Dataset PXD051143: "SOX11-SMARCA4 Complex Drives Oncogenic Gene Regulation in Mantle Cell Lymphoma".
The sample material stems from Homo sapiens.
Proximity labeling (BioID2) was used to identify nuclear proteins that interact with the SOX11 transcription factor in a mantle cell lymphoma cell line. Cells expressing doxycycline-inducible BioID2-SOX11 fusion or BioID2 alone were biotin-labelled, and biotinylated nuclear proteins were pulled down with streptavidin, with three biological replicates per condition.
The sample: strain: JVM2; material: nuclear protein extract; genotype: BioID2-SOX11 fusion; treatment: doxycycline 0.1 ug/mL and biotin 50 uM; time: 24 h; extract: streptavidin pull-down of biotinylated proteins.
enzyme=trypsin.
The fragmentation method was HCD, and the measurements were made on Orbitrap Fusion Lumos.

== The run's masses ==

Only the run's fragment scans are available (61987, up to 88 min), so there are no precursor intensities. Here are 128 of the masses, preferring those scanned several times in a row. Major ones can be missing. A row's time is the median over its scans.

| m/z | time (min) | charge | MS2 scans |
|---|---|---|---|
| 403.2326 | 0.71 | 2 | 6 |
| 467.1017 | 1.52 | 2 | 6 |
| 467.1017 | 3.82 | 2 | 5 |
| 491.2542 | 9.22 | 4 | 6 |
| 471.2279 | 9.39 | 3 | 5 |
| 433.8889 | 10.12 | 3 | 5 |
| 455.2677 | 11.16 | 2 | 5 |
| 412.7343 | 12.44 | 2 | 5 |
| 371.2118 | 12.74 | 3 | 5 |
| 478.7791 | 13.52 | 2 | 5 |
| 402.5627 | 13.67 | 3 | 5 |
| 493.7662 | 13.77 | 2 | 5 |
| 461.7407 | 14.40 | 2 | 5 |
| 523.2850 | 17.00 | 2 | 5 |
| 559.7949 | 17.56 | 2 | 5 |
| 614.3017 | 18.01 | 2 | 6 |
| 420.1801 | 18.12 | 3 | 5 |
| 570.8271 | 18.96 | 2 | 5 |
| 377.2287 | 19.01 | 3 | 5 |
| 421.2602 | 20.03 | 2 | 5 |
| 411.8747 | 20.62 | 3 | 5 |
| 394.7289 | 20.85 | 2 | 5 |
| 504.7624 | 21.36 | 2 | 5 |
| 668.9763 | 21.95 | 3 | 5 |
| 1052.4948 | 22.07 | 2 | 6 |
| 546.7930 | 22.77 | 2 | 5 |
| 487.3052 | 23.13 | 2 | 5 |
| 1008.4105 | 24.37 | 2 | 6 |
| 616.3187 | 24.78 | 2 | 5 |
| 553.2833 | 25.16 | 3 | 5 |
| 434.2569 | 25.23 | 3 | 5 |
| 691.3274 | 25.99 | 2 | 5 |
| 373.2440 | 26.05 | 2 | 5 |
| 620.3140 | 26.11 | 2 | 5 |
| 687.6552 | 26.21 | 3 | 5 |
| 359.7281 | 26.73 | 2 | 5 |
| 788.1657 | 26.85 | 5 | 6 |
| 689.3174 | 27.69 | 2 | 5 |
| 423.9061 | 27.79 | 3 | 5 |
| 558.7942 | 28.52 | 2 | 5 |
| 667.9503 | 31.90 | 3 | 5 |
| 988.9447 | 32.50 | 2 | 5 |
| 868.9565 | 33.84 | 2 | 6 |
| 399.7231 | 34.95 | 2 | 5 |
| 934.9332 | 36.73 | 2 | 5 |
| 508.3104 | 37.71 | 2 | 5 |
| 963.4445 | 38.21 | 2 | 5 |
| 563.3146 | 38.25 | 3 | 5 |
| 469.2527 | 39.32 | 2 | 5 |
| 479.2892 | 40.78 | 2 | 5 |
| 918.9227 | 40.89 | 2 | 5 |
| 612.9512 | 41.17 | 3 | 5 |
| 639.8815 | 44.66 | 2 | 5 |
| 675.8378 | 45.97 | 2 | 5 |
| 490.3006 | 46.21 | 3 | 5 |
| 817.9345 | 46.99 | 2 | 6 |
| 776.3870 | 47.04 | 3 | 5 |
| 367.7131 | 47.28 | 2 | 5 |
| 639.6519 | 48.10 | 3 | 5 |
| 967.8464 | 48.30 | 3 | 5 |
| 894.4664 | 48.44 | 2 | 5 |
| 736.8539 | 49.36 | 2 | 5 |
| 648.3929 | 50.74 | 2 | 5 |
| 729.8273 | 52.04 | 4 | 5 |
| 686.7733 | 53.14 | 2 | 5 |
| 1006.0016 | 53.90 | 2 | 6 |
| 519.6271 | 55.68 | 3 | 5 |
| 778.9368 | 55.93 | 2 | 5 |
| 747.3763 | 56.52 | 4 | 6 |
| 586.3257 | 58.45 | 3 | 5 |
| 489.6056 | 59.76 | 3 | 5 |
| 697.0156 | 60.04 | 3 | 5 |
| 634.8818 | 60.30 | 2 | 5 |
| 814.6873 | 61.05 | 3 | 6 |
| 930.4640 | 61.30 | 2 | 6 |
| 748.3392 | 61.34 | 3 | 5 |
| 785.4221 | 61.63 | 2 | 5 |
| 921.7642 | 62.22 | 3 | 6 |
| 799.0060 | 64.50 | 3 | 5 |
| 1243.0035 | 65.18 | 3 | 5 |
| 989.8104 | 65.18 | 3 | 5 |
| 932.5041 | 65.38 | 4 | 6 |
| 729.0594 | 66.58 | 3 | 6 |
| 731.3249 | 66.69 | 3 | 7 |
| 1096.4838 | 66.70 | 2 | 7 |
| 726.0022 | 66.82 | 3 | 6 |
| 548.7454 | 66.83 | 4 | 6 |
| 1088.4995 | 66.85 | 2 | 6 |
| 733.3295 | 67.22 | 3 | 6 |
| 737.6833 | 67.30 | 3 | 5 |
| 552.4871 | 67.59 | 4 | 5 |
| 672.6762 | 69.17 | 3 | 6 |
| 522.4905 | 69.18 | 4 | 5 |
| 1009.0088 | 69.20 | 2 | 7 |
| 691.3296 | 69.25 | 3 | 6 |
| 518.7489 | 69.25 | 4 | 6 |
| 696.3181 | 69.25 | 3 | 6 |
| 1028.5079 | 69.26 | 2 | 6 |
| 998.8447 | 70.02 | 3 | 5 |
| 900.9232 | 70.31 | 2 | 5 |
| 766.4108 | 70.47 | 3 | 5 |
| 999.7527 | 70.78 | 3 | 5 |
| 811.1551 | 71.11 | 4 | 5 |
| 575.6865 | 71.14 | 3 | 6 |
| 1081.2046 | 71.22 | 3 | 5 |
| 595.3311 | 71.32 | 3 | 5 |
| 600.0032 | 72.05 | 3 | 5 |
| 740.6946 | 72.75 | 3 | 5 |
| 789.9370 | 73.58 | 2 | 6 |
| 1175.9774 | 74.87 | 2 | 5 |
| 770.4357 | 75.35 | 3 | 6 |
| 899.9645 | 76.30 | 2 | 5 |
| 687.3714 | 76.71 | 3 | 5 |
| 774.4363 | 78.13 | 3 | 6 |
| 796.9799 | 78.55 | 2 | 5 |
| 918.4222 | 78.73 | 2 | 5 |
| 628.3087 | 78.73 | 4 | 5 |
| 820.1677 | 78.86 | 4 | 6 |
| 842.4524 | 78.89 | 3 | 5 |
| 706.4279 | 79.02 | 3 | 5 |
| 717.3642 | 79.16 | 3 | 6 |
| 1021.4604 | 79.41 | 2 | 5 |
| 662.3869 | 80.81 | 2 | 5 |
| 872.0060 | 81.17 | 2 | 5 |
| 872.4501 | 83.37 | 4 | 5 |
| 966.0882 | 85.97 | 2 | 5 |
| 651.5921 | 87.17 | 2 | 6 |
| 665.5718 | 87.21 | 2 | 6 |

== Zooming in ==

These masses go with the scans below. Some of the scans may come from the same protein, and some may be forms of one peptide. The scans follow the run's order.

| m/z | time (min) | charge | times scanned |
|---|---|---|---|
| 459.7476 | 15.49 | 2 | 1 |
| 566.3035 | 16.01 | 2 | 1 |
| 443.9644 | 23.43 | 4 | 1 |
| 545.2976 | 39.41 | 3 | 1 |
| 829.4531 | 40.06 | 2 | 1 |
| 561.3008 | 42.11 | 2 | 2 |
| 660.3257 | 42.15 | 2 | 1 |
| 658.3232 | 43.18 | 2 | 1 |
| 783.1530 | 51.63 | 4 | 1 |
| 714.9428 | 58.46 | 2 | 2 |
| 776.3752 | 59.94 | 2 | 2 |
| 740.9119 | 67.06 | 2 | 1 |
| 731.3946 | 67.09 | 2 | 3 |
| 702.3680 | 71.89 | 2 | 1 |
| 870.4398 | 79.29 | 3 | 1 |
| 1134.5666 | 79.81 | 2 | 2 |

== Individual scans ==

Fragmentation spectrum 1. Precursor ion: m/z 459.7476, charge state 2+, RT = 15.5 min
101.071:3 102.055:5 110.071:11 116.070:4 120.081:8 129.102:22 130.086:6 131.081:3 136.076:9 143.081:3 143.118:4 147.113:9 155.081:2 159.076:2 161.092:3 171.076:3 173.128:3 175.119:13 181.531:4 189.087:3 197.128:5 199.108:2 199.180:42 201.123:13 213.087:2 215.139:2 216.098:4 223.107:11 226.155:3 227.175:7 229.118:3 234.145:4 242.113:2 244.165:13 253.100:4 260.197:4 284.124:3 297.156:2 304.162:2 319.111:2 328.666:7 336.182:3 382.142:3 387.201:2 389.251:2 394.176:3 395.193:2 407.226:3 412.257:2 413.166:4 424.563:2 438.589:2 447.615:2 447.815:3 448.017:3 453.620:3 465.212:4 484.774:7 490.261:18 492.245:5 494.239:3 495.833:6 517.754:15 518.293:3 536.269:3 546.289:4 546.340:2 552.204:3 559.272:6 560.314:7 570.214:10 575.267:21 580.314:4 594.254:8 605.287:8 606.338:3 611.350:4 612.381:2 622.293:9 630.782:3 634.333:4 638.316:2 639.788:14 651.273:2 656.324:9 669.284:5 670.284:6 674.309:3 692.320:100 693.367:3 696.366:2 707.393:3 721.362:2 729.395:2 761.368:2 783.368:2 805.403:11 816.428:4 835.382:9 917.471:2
Assignment: LISDSVER, 99%
Protein: Zinc finger CCCH domain-containing protein 13 (ZC3H13, Q5T200)
Fragment annotation: 692.320 (y6), 199.180 (a2), 490.261 (y4), 175.119 (y1), 805.403 (y7), 605.287 (y5), 227.175 (b2), 102.055 (imm. E), 674.309 (y6-H2O), 304.162 (y2)

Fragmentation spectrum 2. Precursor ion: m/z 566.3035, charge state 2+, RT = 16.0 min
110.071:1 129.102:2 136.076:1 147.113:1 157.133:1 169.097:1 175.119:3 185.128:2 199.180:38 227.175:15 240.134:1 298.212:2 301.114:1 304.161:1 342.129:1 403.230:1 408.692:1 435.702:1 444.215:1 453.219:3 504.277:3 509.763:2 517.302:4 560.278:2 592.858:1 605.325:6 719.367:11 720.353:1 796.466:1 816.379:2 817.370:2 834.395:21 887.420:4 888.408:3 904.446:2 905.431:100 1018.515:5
Assignment: LIAN[Deamidated]NTTVER, 75% or LIANN[Deamidated]TTVER, 20%
The fragments leave the site open.
Protein: Actin-like protein 6A (ACTL6A, O96019)
Fragment annotation (top candidate): 905.431 (y8), 199.180 (a2), 834.395 (y7), 227.175 (b2), 719.367 (y6), 605.325 (y5), 1018.515 (y9), 887.420 (y8-H2O), 504.277 (y4), 175.119 (y1), 453.219 (y8 2+), 888.408 (y8-NH3), 298.212 (b3), 816.379 (y7-H2O), 509.763 (y9 2+), 817.370 (y7-NH3), 185.128 (internal IA), 403.230 (y3), 444.215 (y8-H2O 2+), 408.692 (y7-H2O 2+), 301.114 (internal AN[Deamidated]N), 157.133 (internal IA-CO), 304.161 (y2)

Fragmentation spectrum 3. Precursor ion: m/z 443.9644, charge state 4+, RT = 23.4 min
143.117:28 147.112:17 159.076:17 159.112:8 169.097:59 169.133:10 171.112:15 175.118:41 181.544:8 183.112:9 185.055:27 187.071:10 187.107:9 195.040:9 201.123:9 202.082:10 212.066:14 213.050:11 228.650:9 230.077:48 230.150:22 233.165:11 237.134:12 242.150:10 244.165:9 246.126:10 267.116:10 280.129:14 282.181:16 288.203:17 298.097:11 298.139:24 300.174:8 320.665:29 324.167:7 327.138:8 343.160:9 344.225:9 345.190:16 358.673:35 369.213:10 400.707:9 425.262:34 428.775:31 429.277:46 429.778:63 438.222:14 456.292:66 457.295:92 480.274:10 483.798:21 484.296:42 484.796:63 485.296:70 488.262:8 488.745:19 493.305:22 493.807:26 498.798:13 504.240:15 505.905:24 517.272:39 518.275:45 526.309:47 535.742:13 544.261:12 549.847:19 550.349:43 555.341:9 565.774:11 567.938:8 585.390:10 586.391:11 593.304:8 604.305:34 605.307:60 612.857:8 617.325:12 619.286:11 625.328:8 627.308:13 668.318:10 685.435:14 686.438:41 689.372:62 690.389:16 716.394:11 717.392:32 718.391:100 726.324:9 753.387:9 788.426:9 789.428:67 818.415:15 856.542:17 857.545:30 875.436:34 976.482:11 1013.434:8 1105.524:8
Assignment: ASVHC[Carbamidomethyl]LETGEYTHIR, 99%
Protein: THO complex subunit 2 (THOC2, Q8NI27)
Fragment annotation: 689.372 (y5), 526.309 (y4), 175.118 (y1), 875.436 (y7), 425.262 (y3), 505.905 (y12 3+), 230.150 (a3), 488.745 (y8 2+), 288.203 (y2), 159.076 (b2), 345.190 (y5 2+), 818.415 (y6), 438.222 (y7 2+), 544.261 (y9-H2O 2+), 976.482 (y8), 668.318 (b6), 400.707 (y6-H2O 2+), 567.938 (y14 3+), 1105.524 (y9)

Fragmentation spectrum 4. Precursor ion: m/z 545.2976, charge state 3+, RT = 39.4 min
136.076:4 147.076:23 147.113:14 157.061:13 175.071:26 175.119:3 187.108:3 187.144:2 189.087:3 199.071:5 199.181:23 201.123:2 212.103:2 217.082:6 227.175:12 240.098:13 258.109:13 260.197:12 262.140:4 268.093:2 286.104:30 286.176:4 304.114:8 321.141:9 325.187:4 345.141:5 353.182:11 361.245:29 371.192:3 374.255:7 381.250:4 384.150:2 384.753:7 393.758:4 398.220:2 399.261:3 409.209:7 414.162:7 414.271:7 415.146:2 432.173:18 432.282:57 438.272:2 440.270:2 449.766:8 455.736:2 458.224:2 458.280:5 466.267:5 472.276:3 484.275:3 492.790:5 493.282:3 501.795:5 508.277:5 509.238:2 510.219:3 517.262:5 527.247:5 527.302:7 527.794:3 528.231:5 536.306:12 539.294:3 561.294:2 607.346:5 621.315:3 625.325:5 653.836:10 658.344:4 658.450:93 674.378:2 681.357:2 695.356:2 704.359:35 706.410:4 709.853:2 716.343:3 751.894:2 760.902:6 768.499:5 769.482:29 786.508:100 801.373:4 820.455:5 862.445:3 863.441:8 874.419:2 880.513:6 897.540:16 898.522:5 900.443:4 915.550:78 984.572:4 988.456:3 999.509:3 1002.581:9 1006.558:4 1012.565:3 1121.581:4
Assignment: ILTGGADK[Carboxymethyl]NVVVFDK, 75%
Protein: Pre-mRNA-processing factor 19 (PRPF19, Q9UMS4), if the peptide is right
Fragment annotation: 704.359 (y13 2+), 199.181 (a2), 147.113 (y1), 227.175 (b2), 653.836 (y12 2+), 409.209 (y3), 760.902 (y14 2+), 625.325 (y11 2+), 508.277 (y4), 607.346 (y5), 820.455 (y7), 262.140 (y2), 706.410 (y6), 1006.558 (y8), 1121.581 (y9), 539.294 (precursor-H2O 3+), 751.894 (y14-H2O 2+), 695.356 (y13-H2O 2+), 455.736 (b9-H2O 2+), 561.294 (y9 2+)

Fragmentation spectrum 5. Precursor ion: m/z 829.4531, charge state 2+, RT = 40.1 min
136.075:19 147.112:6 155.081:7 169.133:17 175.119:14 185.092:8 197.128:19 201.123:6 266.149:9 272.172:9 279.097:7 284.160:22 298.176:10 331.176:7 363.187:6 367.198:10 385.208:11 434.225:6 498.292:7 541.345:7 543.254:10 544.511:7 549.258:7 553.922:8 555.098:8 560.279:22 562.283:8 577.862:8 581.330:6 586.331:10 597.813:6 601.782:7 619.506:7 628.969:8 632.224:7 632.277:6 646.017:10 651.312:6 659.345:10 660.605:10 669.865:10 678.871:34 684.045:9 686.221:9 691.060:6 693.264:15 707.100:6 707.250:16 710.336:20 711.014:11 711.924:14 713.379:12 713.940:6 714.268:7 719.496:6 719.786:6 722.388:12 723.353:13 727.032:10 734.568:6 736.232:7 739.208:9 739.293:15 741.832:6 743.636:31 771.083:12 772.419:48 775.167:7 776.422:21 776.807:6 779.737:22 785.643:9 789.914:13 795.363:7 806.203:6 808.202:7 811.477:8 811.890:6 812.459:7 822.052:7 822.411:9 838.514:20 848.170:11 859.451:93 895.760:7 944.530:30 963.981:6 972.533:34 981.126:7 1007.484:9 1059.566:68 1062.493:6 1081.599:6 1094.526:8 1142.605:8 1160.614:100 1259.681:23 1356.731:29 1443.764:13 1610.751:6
Assignment: LTSPVTSISPIQASEK, 99%
Protein: BRCA2-interacting transcriptional repressor EMSY (EMSY, Q7Z589)
Fragment annotation: 1160.614 (y11), 859.451 (y8), 1059.566 (y10), 772.419 (y7), 972.533 (y9), 678.871 (y13 2+), 1356.731 (y13), 1259.681 (y12), 284.160 (b3-H2O), 197.128 (b2-H2O), 1443.764 (y14), 713.379 (y14-H2O 2+), 722.388 (y14 2+), 385.208 (internal TSPV), 298.176 (internal PVT), 669.865 (y13-H2O 2+), 562.283 (y5), 185.092 (internal SP), 1142.605 (y11-H2O), 498.292 (b5), 434.225 (y4), 147.112 (y1), 363.187 (y3), 201.123 (internal VT), 581.330 (b6-H2O)

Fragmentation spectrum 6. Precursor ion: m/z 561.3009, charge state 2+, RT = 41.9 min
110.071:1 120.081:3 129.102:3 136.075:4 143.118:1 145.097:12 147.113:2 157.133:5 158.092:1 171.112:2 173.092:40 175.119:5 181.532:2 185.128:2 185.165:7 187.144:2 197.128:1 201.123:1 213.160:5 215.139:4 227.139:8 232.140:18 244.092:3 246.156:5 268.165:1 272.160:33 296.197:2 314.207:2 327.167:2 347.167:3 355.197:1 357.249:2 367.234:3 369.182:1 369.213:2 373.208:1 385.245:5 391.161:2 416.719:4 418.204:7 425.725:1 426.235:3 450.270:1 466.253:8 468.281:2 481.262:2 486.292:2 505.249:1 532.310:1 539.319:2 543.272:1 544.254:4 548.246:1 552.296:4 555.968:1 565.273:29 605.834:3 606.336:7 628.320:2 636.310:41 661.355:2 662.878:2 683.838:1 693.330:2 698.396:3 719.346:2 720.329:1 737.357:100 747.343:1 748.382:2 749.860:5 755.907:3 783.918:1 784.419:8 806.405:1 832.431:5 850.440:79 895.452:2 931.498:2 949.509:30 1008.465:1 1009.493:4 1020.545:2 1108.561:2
Assignment: TAVLTAFAN[Deamidated]GR, 99%
Protein: Actin-like protein 6A (ACTL6A, O96019) (or a close relative)
Fragment annotation: 737.357 (y7), 850.440 (y8), 636.310 (y6), 173.092 (b2), 272.160 (b3), 949.509 (y9), 565.273 (y5), 232.140 (y2), 145.097 (a2), 466.253 (y9-H2O 2+), 418.204 (y4), 185.165 (internal VL-CO), 832.431 (y8-H2O), 213.160 (internal VL), 385.245 (b4), 175.119 (y1), 552.296 (precursor-H2O 2+), 215.139 (internal LT), 416.719 (y8-H2O 2+), 120.081 (imm. F), 244.092 (internal AN[Deamidated]G), 347.167 (y3), 367.234 (b4-H2O), 931.498 (y9-H2O), 719.346 (y7-H2O), 357.249 (a4), 171.112 (internal AV), 468.281 (b5-H2O), 314.207 (internal VLT), 539.319 (b6-H2O), 1020.545 (y10), 187.144 (internal LT-CO), 391.161 (internal FAN[Deamidated]G), 486.292 (b5), 296.197 (internal VLT-H2O), 143.118 (internal AV-CO), 720.329 (y7-NH3), 548.246 (y5-NH3), 158.092 (y1-NH3), 197.128 (internal LT-H2O), 369.182 (y7 2+), 425.725 (y8 2+)

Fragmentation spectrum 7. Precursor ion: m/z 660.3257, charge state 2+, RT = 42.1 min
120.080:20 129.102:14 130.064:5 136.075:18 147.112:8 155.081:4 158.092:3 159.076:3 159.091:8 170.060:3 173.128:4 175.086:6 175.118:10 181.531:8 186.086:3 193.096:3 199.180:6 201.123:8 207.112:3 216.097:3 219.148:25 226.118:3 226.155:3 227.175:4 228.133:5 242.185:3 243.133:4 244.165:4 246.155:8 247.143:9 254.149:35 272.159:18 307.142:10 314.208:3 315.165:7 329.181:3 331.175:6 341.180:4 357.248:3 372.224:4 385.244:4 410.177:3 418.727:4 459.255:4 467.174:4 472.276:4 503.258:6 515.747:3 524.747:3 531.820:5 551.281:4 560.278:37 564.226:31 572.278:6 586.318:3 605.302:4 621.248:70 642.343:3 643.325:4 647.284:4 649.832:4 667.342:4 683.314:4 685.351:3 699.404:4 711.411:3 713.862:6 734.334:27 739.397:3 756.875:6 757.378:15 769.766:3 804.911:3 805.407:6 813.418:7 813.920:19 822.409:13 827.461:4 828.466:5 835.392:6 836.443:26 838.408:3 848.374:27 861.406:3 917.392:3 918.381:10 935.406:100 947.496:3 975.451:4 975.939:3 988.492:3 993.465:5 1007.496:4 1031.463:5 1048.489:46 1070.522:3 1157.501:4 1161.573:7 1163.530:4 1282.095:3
Assignment: ASLLSNLGPC[Carbamidomethyl]C[Carbamidomethyl]K, 99%
Protein: Zinc finger CCCH domain-containing protein 13 (ZC3H13, Q5T200)
Fragment annotation: 935.406 (y8), 621.248 (y5), 1048.489 (y9), 254.149 (b3-H2O), 564.226 (y4), 848.374 (y7), 734.334 (y6), 836.443 (b9-NH3), 272.159 (b3), 129.102 (y1-H2O), 307.142 (y2), 918.381 (y8-NH3), 147.112 (y1), 201.123 (internal SL), 315.165 (internal LSN), 1161.573 (y10), 199.180 (internal LL-CO), 1031.463 (y9-NH3), 228.133 (internal NL), 227.175 (internal LL), 173.128 (internal SL-CO), 472.276 (b5), 699.404 (b7), 155.081 (internal GP), 385.244 (b4), 244.165 (a3), 467.174 (y3), 524.747 (y9 2+), 586.318 (b6), 917.392 (y8-H2O), 159.076 (b2), 314.208 (internal SLL), 357.248 (a4), 515.747 (y9-H2O 2+), 739.397 (b8-NH3)

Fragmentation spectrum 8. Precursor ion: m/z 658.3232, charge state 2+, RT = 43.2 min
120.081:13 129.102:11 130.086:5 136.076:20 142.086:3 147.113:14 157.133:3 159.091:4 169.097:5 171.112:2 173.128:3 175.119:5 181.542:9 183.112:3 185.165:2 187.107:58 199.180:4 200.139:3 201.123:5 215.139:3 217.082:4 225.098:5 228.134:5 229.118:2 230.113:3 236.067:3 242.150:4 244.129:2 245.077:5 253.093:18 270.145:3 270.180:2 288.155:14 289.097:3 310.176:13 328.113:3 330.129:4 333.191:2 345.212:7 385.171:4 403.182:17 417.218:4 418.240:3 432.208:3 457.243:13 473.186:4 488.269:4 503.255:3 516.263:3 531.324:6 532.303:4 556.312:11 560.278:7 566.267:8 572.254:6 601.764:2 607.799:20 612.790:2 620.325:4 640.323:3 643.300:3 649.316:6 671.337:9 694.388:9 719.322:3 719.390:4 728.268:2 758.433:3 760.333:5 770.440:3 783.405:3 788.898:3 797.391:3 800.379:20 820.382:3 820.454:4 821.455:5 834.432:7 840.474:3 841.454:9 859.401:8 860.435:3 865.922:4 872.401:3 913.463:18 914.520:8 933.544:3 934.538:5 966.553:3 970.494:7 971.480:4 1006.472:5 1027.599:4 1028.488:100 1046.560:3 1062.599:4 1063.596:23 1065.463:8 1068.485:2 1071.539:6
Assignment: TK[Carboxymethyl]DIEDVFYK, 75%
Protein: Serine/arginine-rich splicing factor 1 (SRSF1, Q07955), if the peptide is right
Fragment annotation: 1028.488 (y8), 136.076 (imm. Y), 800.379 (y6), 607.799 (y9 2+), 913.463 (y7), 403.182 (b3), 288.155 (b2), 147.113 (y1), 310.176 (y2), 457.243 (y3), 120.081 (imm. F), 556.312 (y4), 129.102 (y1-H2O), 671.337 (y5), 859.401 (b7), 649.316 (precursor-H2O 2+), 760.333 (b6), 130.086 (y1-NH3), 1006.472 (b8), 245.077 (internal ED), 201.123 (internal DI-CO), 473.186 (internal DIED), 385.171 (b3-H2O), 217.082 (internal ED-CO), 488.269 (a4), 270.145 (b2-H2O), 516.263 (b4), 229.118 (internal DI)

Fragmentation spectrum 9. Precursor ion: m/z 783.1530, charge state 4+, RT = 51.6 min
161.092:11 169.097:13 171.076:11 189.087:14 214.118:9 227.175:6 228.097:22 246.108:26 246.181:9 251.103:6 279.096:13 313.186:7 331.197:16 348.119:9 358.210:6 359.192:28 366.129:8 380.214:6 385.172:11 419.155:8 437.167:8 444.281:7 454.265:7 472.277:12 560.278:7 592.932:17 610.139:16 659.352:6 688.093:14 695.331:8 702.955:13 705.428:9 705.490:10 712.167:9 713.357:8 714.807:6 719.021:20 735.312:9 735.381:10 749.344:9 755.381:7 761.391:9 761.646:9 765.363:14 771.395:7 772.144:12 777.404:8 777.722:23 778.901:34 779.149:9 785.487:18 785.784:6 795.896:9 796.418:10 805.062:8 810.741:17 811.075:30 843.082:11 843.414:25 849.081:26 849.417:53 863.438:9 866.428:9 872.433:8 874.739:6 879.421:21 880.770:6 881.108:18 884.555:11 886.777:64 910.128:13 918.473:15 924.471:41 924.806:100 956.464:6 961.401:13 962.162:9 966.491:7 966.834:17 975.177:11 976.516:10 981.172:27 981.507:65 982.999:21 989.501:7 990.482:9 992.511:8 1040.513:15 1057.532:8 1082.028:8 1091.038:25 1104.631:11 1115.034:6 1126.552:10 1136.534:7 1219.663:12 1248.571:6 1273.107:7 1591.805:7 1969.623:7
Assignment: STGLILDSGATHTTAIPVHDGYVLQQGIVK, carrying a calcium ion in place of two protons (+37.947 Da) at an undetermined site, 40%
Protein: Actin-like protein 6A (ACTL6A, O96019), if the peptide is right
Fragment annotation: 924.806 (y26 3+ 13C), 981.507 (y28 3+ 13C), 886.777 (y25 3+), 849.417 (y24 3+ 13C), 924.471 (y26 3+), 778.901 (precursor-NH3 4+), 811.075 (y23 3+ 13C), 359.192 (b4), 981.172 (y28 3+), 246.108 (b3), 849.081 (y24 3+), 228.097 (b3-H2O), 785.487 (y7), 810.741 (y23 3+), 331.197 (a4), 189.087 (b2), 472.277 (b5), 161.092 (a2), 171.076 (b2-H2O), 1104.631 (y10), 884.555 (y8), 749.344 (b22 3+), 246.181 (y2), 761.391 (b16-H2O 2+), 779.149 (precursor-NH3 4+ 13C), 795.896 (y14 2+), 1057.532 (y19 2+), 444.281 (a5), 454.265 (b5-H2O)

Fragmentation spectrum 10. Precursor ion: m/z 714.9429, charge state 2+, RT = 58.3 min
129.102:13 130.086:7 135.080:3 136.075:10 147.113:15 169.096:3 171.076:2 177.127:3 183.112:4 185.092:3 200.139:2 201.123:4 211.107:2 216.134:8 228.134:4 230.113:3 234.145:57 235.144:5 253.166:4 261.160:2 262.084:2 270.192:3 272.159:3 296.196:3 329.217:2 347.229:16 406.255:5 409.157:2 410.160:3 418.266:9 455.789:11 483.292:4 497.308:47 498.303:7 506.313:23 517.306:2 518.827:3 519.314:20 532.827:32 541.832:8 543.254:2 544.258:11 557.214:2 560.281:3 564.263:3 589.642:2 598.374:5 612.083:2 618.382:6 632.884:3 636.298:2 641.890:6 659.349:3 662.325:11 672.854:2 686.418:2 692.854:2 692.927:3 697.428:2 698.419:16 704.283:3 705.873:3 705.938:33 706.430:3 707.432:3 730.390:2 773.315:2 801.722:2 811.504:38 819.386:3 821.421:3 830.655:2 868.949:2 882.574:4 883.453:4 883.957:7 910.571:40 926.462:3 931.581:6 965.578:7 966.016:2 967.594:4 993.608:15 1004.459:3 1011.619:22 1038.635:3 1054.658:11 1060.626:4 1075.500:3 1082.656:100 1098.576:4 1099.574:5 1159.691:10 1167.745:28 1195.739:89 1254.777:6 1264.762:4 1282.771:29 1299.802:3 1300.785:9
Assignment: IRVESLLVTAISK, 99%
Protein: ATP-dependent RNA helicase DHX15 (DHX15, O43143)
Fragment annotation: 1082.656 (b10), 1195.739 (b11), 234.145 (y2), 497.308 (b9-H2O 2+), 910.571 (b8), 811.504 (b7), 705.938 (precursor-H2O 2+), 532.827 (b10-H2O 2+), 1282.771 (b12), 1167.745 (a11), 506.313 (b9 2+), 1011.619 (b9), 519.314 (y5), 347.229 (y3), 698.419 (b6), 147.113 (y1), 993.608 (b9-H2O), 129.102 (y1-H2O), 1054.658 (a10), 455.789 (b8 2+), 1159.691 (y11), 418.266 (y4), 216.134 (y2-H2O), 541.832 (b10 2+), 498.303 (b4), 130.086 (y1-NH3), 641.890 (b12 2+), 931.581 (y9), 618.382 (y6), 1254.777 (a12), 406.255 (b7 2+), 598.374 (b11 2+), 1060.626 (y10), 201.123 (internal SL), 253.166 (b2-NH3), 1264.762 (b12-H2O), 183.112 (internal SL-H2O), 882.574 (a8), 272.159 (internal VTA), 632.884 (b12-H2O 2+), 706.430 (precursor-NH3 2+), 270.192 (b2), 329.217 (y3-H2O)

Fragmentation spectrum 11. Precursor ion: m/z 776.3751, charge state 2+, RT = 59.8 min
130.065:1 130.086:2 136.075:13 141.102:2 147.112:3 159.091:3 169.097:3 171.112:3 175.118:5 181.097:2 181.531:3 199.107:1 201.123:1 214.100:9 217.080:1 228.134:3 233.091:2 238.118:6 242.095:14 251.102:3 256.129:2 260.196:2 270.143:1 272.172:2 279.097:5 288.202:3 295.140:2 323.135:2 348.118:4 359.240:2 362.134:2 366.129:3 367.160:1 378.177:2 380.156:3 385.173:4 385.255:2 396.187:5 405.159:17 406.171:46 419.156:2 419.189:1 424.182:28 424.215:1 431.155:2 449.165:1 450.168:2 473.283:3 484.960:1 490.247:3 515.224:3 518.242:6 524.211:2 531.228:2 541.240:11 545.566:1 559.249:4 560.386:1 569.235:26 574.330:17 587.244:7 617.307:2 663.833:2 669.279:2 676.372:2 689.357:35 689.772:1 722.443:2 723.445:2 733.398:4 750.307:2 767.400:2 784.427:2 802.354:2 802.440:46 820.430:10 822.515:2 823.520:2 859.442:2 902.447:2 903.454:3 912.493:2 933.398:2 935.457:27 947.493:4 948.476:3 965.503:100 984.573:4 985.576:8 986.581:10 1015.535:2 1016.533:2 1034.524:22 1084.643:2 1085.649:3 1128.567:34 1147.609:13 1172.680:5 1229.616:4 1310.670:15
Assignment: [Gln->pyro-Glu]-QGGPTYYIDTNALR, 99%
Protein: Actin-like protein 6A (ACTL6A, O96019)
Fragment annotation: 965.503 (y8), 406.171 (b5-H2O), 802.440 (y7), 689.357 (y6), 1128.567 (y9), 424.182 (b5), 569.235 (b6-H2O), 574.330 (y5), 136.075 (imm. Y), 587.244 (b6), 238.118 (internal GPT-H2O), 396.187 (a5), 175.118 (y1), 947.493 (y8-H2O), 559.249 (a6), 1229.616 (y10), 473.283 (y4), 288.202 (y2), 948.476 (y8-NH3), 171.112 (internal PT-CO), 663.833 (y11 2+), 359.240 (y3), 750.307 (b7), 256.129 (internal GPT), 295.140 (a4), 181.097 (internal PT-H2O), 323.135 (b4), 784.427 (y7-H2O), 419.189 (internal GPTY), 217.080 (internal DT), 199.107 (internal PT)

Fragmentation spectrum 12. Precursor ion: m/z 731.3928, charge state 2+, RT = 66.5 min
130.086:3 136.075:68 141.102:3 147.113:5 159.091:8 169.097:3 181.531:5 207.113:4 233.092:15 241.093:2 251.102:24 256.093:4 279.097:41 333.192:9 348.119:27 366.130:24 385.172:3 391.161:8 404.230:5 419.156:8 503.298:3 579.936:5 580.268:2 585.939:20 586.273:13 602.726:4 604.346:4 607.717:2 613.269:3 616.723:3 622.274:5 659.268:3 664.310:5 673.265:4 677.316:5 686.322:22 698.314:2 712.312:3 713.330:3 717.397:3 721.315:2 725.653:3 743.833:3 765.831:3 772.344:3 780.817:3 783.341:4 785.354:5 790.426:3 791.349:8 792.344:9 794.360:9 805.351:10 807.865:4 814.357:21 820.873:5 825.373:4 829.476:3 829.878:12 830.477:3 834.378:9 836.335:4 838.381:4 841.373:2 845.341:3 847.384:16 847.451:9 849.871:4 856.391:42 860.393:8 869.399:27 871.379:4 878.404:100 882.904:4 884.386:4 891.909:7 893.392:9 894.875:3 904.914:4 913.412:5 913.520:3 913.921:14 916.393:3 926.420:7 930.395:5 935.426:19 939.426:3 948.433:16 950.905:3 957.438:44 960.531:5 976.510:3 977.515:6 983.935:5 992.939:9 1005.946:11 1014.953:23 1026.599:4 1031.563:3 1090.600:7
Assignment: not identified

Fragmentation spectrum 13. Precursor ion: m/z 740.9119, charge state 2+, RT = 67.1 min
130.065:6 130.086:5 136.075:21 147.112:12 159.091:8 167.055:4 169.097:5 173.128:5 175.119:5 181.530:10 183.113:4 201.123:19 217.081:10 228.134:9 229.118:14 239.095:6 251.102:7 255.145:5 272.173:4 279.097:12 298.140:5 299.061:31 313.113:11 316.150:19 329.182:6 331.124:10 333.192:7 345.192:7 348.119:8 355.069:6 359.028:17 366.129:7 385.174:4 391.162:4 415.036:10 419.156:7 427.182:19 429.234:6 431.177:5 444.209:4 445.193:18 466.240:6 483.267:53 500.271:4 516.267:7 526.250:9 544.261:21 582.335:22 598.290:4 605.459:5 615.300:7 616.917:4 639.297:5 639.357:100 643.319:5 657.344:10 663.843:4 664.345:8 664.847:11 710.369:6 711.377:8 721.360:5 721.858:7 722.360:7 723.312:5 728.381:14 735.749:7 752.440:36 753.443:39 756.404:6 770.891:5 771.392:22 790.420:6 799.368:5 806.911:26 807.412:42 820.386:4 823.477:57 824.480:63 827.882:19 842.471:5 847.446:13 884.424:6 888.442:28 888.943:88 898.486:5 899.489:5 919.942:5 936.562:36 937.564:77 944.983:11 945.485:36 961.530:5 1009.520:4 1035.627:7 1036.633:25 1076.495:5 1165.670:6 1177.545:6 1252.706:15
Assignment: no confident match

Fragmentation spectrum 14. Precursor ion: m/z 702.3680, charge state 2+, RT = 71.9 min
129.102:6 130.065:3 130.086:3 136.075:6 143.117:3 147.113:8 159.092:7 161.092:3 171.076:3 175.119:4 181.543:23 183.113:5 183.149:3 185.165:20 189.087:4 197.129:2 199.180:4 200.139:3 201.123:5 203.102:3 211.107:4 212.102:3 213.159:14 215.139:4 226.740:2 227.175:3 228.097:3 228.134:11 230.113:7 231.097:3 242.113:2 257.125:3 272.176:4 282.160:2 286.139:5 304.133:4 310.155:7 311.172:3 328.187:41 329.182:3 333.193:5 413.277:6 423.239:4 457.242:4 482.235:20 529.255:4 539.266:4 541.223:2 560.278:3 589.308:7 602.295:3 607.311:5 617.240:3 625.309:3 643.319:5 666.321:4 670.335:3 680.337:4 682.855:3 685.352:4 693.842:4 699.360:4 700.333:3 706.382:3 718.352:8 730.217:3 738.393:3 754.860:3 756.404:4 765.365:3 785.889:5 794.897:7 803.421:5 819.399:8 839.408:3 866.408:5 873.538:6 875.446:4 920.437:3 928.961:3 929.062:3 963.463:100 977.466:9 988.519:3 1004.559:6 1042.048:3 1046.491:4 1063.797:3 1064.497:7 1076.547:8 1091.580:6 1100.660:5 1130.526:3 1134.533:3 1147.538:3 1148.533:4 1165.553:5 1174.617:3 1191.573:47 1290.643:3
Assignment: LVDLPC[Carbamidomethyl]VMESLK, 99%
Protein: Transcription initiation factor TFIID subunit 7 (TAF7, Q15545)
Fragment annotation: 963.463 (y8), 1191.573 (y10), 328.187 (b3), 482.235 (y8 2+), 185.165 (a2), 213.159 (b2), 1076.547 (y9), 147.113 (y1), 129.102 (y1-H2O), 866.408 (y7), 607.311 (y5), 201.123 (internal SL), 183.113 (internal SL-H2O), 680.337 (b6-H2O), 130.086 (y1-NH3), 1290.643 (y11), 706.382 (y6), 617.240 (internal PC[Carbamidomethyl]VME)

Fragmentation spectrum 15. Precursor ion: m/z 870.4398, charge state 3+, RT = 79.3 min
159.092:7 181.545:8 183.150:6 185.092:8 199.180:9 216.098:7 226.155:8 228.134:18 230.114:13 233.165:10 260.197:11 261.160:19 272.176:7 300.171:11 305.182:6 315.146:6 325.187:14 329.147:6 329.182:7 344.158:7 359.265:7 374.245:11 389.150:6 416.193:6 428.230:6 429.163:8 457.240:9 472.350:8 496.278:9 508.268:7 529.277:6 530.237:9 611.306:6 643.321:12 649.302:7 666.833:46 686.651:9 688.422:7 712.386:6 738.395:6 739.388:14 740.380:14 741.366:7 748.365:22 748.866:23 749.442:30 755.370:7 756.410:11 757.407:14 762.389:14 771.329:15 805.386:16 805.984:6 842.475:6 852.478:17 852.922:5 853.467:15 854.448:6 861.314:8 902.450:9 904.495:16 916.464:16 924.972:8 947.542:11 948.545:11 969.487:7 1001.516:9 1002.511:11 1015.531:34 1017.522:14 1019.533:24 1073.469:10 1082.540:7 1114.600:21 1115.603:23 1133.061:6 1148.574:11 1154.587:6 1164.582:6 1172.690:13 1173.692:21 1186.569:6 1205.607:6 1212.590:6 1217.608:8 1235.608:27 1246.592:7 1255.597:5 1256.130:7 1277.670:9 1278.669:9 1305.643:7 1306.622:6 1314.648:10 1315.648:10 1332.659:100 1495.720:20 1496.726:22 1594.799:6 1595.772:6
Assignment: IFLIDC[Carbamidomethyl]PGVVYPSEDSETDIVLK, 99%
Protein: Nucleolar GTP-binding protein 2 (GNL2, Q13823)
Fragment annotation: 1332.659 (y12), 666.833 (y12 2+), 1015.531 (b9), 1235.608 (y11), 1019.533 (y9), 1115.603 (b10 13C), 748.866 (y13 2+ 13C), 1496.726 (y13 13C), 748.365 (y13 2+), 1114.600 (b10), 1495.720 (y13), 261.160 (b2), 916.464 (b8), 904.495 (y8), 762.389 (b6), 1148.574 (y10), 1002.511 (y9-NH3), 374.245 (b3), 260.197 (y2), 233.165 (a2), 1314.648 (y12-H2O), 1315.648 (y12-H2O 13C), 1001.516 (y9-H2O), 1278.669 (b11 13C), 1277.670 (b11), 472.350 (y4), 185.092 (internal PS), 429.163 (internal PSED), 359.265 (y3), 688.422 (y6), 1594.799 (y14), 389.150 (internal IDC[Carbamidomethyl])

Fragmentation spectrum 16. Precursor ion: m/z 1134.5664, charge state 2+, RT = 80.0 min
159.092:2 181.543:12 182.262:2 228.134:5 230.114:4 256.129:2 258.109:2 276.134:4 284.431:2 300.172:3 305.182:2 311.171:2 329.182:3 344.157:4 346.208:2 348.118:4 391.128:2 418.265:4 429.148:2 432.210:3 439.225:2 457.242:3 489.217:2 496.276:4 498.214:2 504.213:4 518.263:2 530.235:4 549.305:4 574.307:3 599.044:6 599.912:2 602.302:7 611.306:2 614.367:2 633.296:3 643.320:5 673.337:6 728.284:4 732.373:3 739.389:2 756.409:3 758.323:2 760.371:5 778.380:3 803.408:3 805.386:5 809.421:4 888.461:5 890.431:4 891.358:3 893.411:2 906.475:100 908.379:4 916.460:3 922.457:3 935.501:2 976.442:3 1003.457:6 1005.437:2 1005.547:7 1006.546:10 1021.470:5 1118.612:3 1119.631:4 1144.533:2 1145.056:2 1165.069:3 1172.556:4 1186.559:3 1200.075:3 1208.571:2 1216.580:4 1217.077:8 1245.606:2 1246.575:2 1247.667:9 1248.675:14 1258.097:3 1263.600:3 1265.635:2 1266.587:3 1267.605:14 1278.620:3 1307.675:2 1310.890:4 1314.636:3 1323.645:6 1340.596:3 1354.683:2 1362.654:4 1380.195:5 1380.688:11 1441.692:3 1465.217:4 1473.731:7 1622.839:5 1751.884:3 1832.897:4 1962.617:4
Assignment: ELFQEM[Oxidation]NIELVPPYMIASK, 99%
Protein: Actin-like protein 6A (ACTL6A, O96019)
Fragment annotation: 906.475 (y8), 1248.675 (y11 13C), 1247.667 (y11), 602.302 (internal PPYMI), 1005.547 (y9), 1003.457 (b8-H2O), 673.337 (internal PPYMIA), 1021.470 (b8), 888.461 (y8-H2O), 809.421 (y7), 549.305 (y5), 504.213 (internal EM[Oxidation]NI), 418.265 (y4), 908.379 (b7), 1362.654 (b11), 891.358 (b7-NH3), 1441.692 (b12-H2O), 1118.612 (y10), 1263.600 (b10), 457.242 (internal VPPY), 305.182 (y3), 518.263 (b4), 489.217 (internal PPYM), 1246.575 (b10-NH3), 391.128 (internal EM[Oxidation]N)

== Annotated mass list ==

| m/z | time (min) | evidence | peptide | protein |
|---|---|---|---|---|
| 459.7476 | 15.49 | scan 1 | LISDSVER | ZC3H13 |
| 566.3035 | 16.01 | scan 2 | LIAN[Deamidated]NTTVER (site uncertain) | ACTL6A |
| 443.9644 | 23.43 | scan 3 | ASVHC[Carbamidomethyl]LETGEYTHIR | THOC2 |
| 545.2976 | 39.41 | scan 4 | ILTGGADK[Carboxymethyl]NVVVFDK (uncertain) | PRPF19, if the peptide is right |
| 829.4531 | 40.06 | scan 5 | LTSPVTSISPIQASEK | EMSY |
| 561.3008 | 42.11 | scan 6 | TAVLTAFAN[Deamidated]GR | ACTL6A (or a close relative) |
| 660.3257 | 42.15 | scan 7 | ASLLSNLGPC[Carbamidomethyl]C[Carbamidomethyl]K | ZC3H13 |
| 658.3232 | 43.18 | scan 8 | TK[Carboxymethyl]DIEDVFYK (uncertain) | SRSF1, if the peptide is right |
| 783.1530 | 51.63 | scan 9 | STGLILDSGATHTTAIPVHDGYVLQQGIVK and a calcium ion in place of two protons (+37.947 Da), position not fixed by the fragments (only a guess) | ACTL6A, if the peptide is right |
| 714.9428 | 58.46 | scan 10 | IRVESLLVTAISK | DHX15 |
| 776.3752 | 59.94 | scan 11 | [Gln->pyro-Glu]-QGGPTYYIDTNALR | ACTL6A |
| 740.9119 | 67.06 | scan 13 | unknown | - |
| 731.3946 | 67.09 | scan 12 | unknown | - |
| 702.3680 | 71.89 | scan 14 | LVDLPC[Carbamidomethyl]VMESLK | TAF7 |
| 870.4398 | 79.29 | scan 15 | IFLIDC[Carbamidomethyl]PGVVYPSEDSETDIVLK | GNL2 |
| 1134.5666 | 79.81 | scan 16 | ELFQEM[Oxidation]NIELVPPYMIASK | ACTL6A |

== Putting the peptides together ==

- Scans 1 and 7: 2 peptides of Zinc finger CCCH domain-containing protein 13 (ZC3H13, Q5T200). These scans cover residues 1362-1369 and 1582-1593 of its 1668 residues.
- Scans 2, 6, 11 and 16: 4 peptides of Actin-like protein 6A (ACTL6A, O96019). These scans cover residues 63-76, 154-164, 208-226 and 380-389 of its 429 residues. 1 of the peptides could also come from a close relative. Scan 9 may belong here too.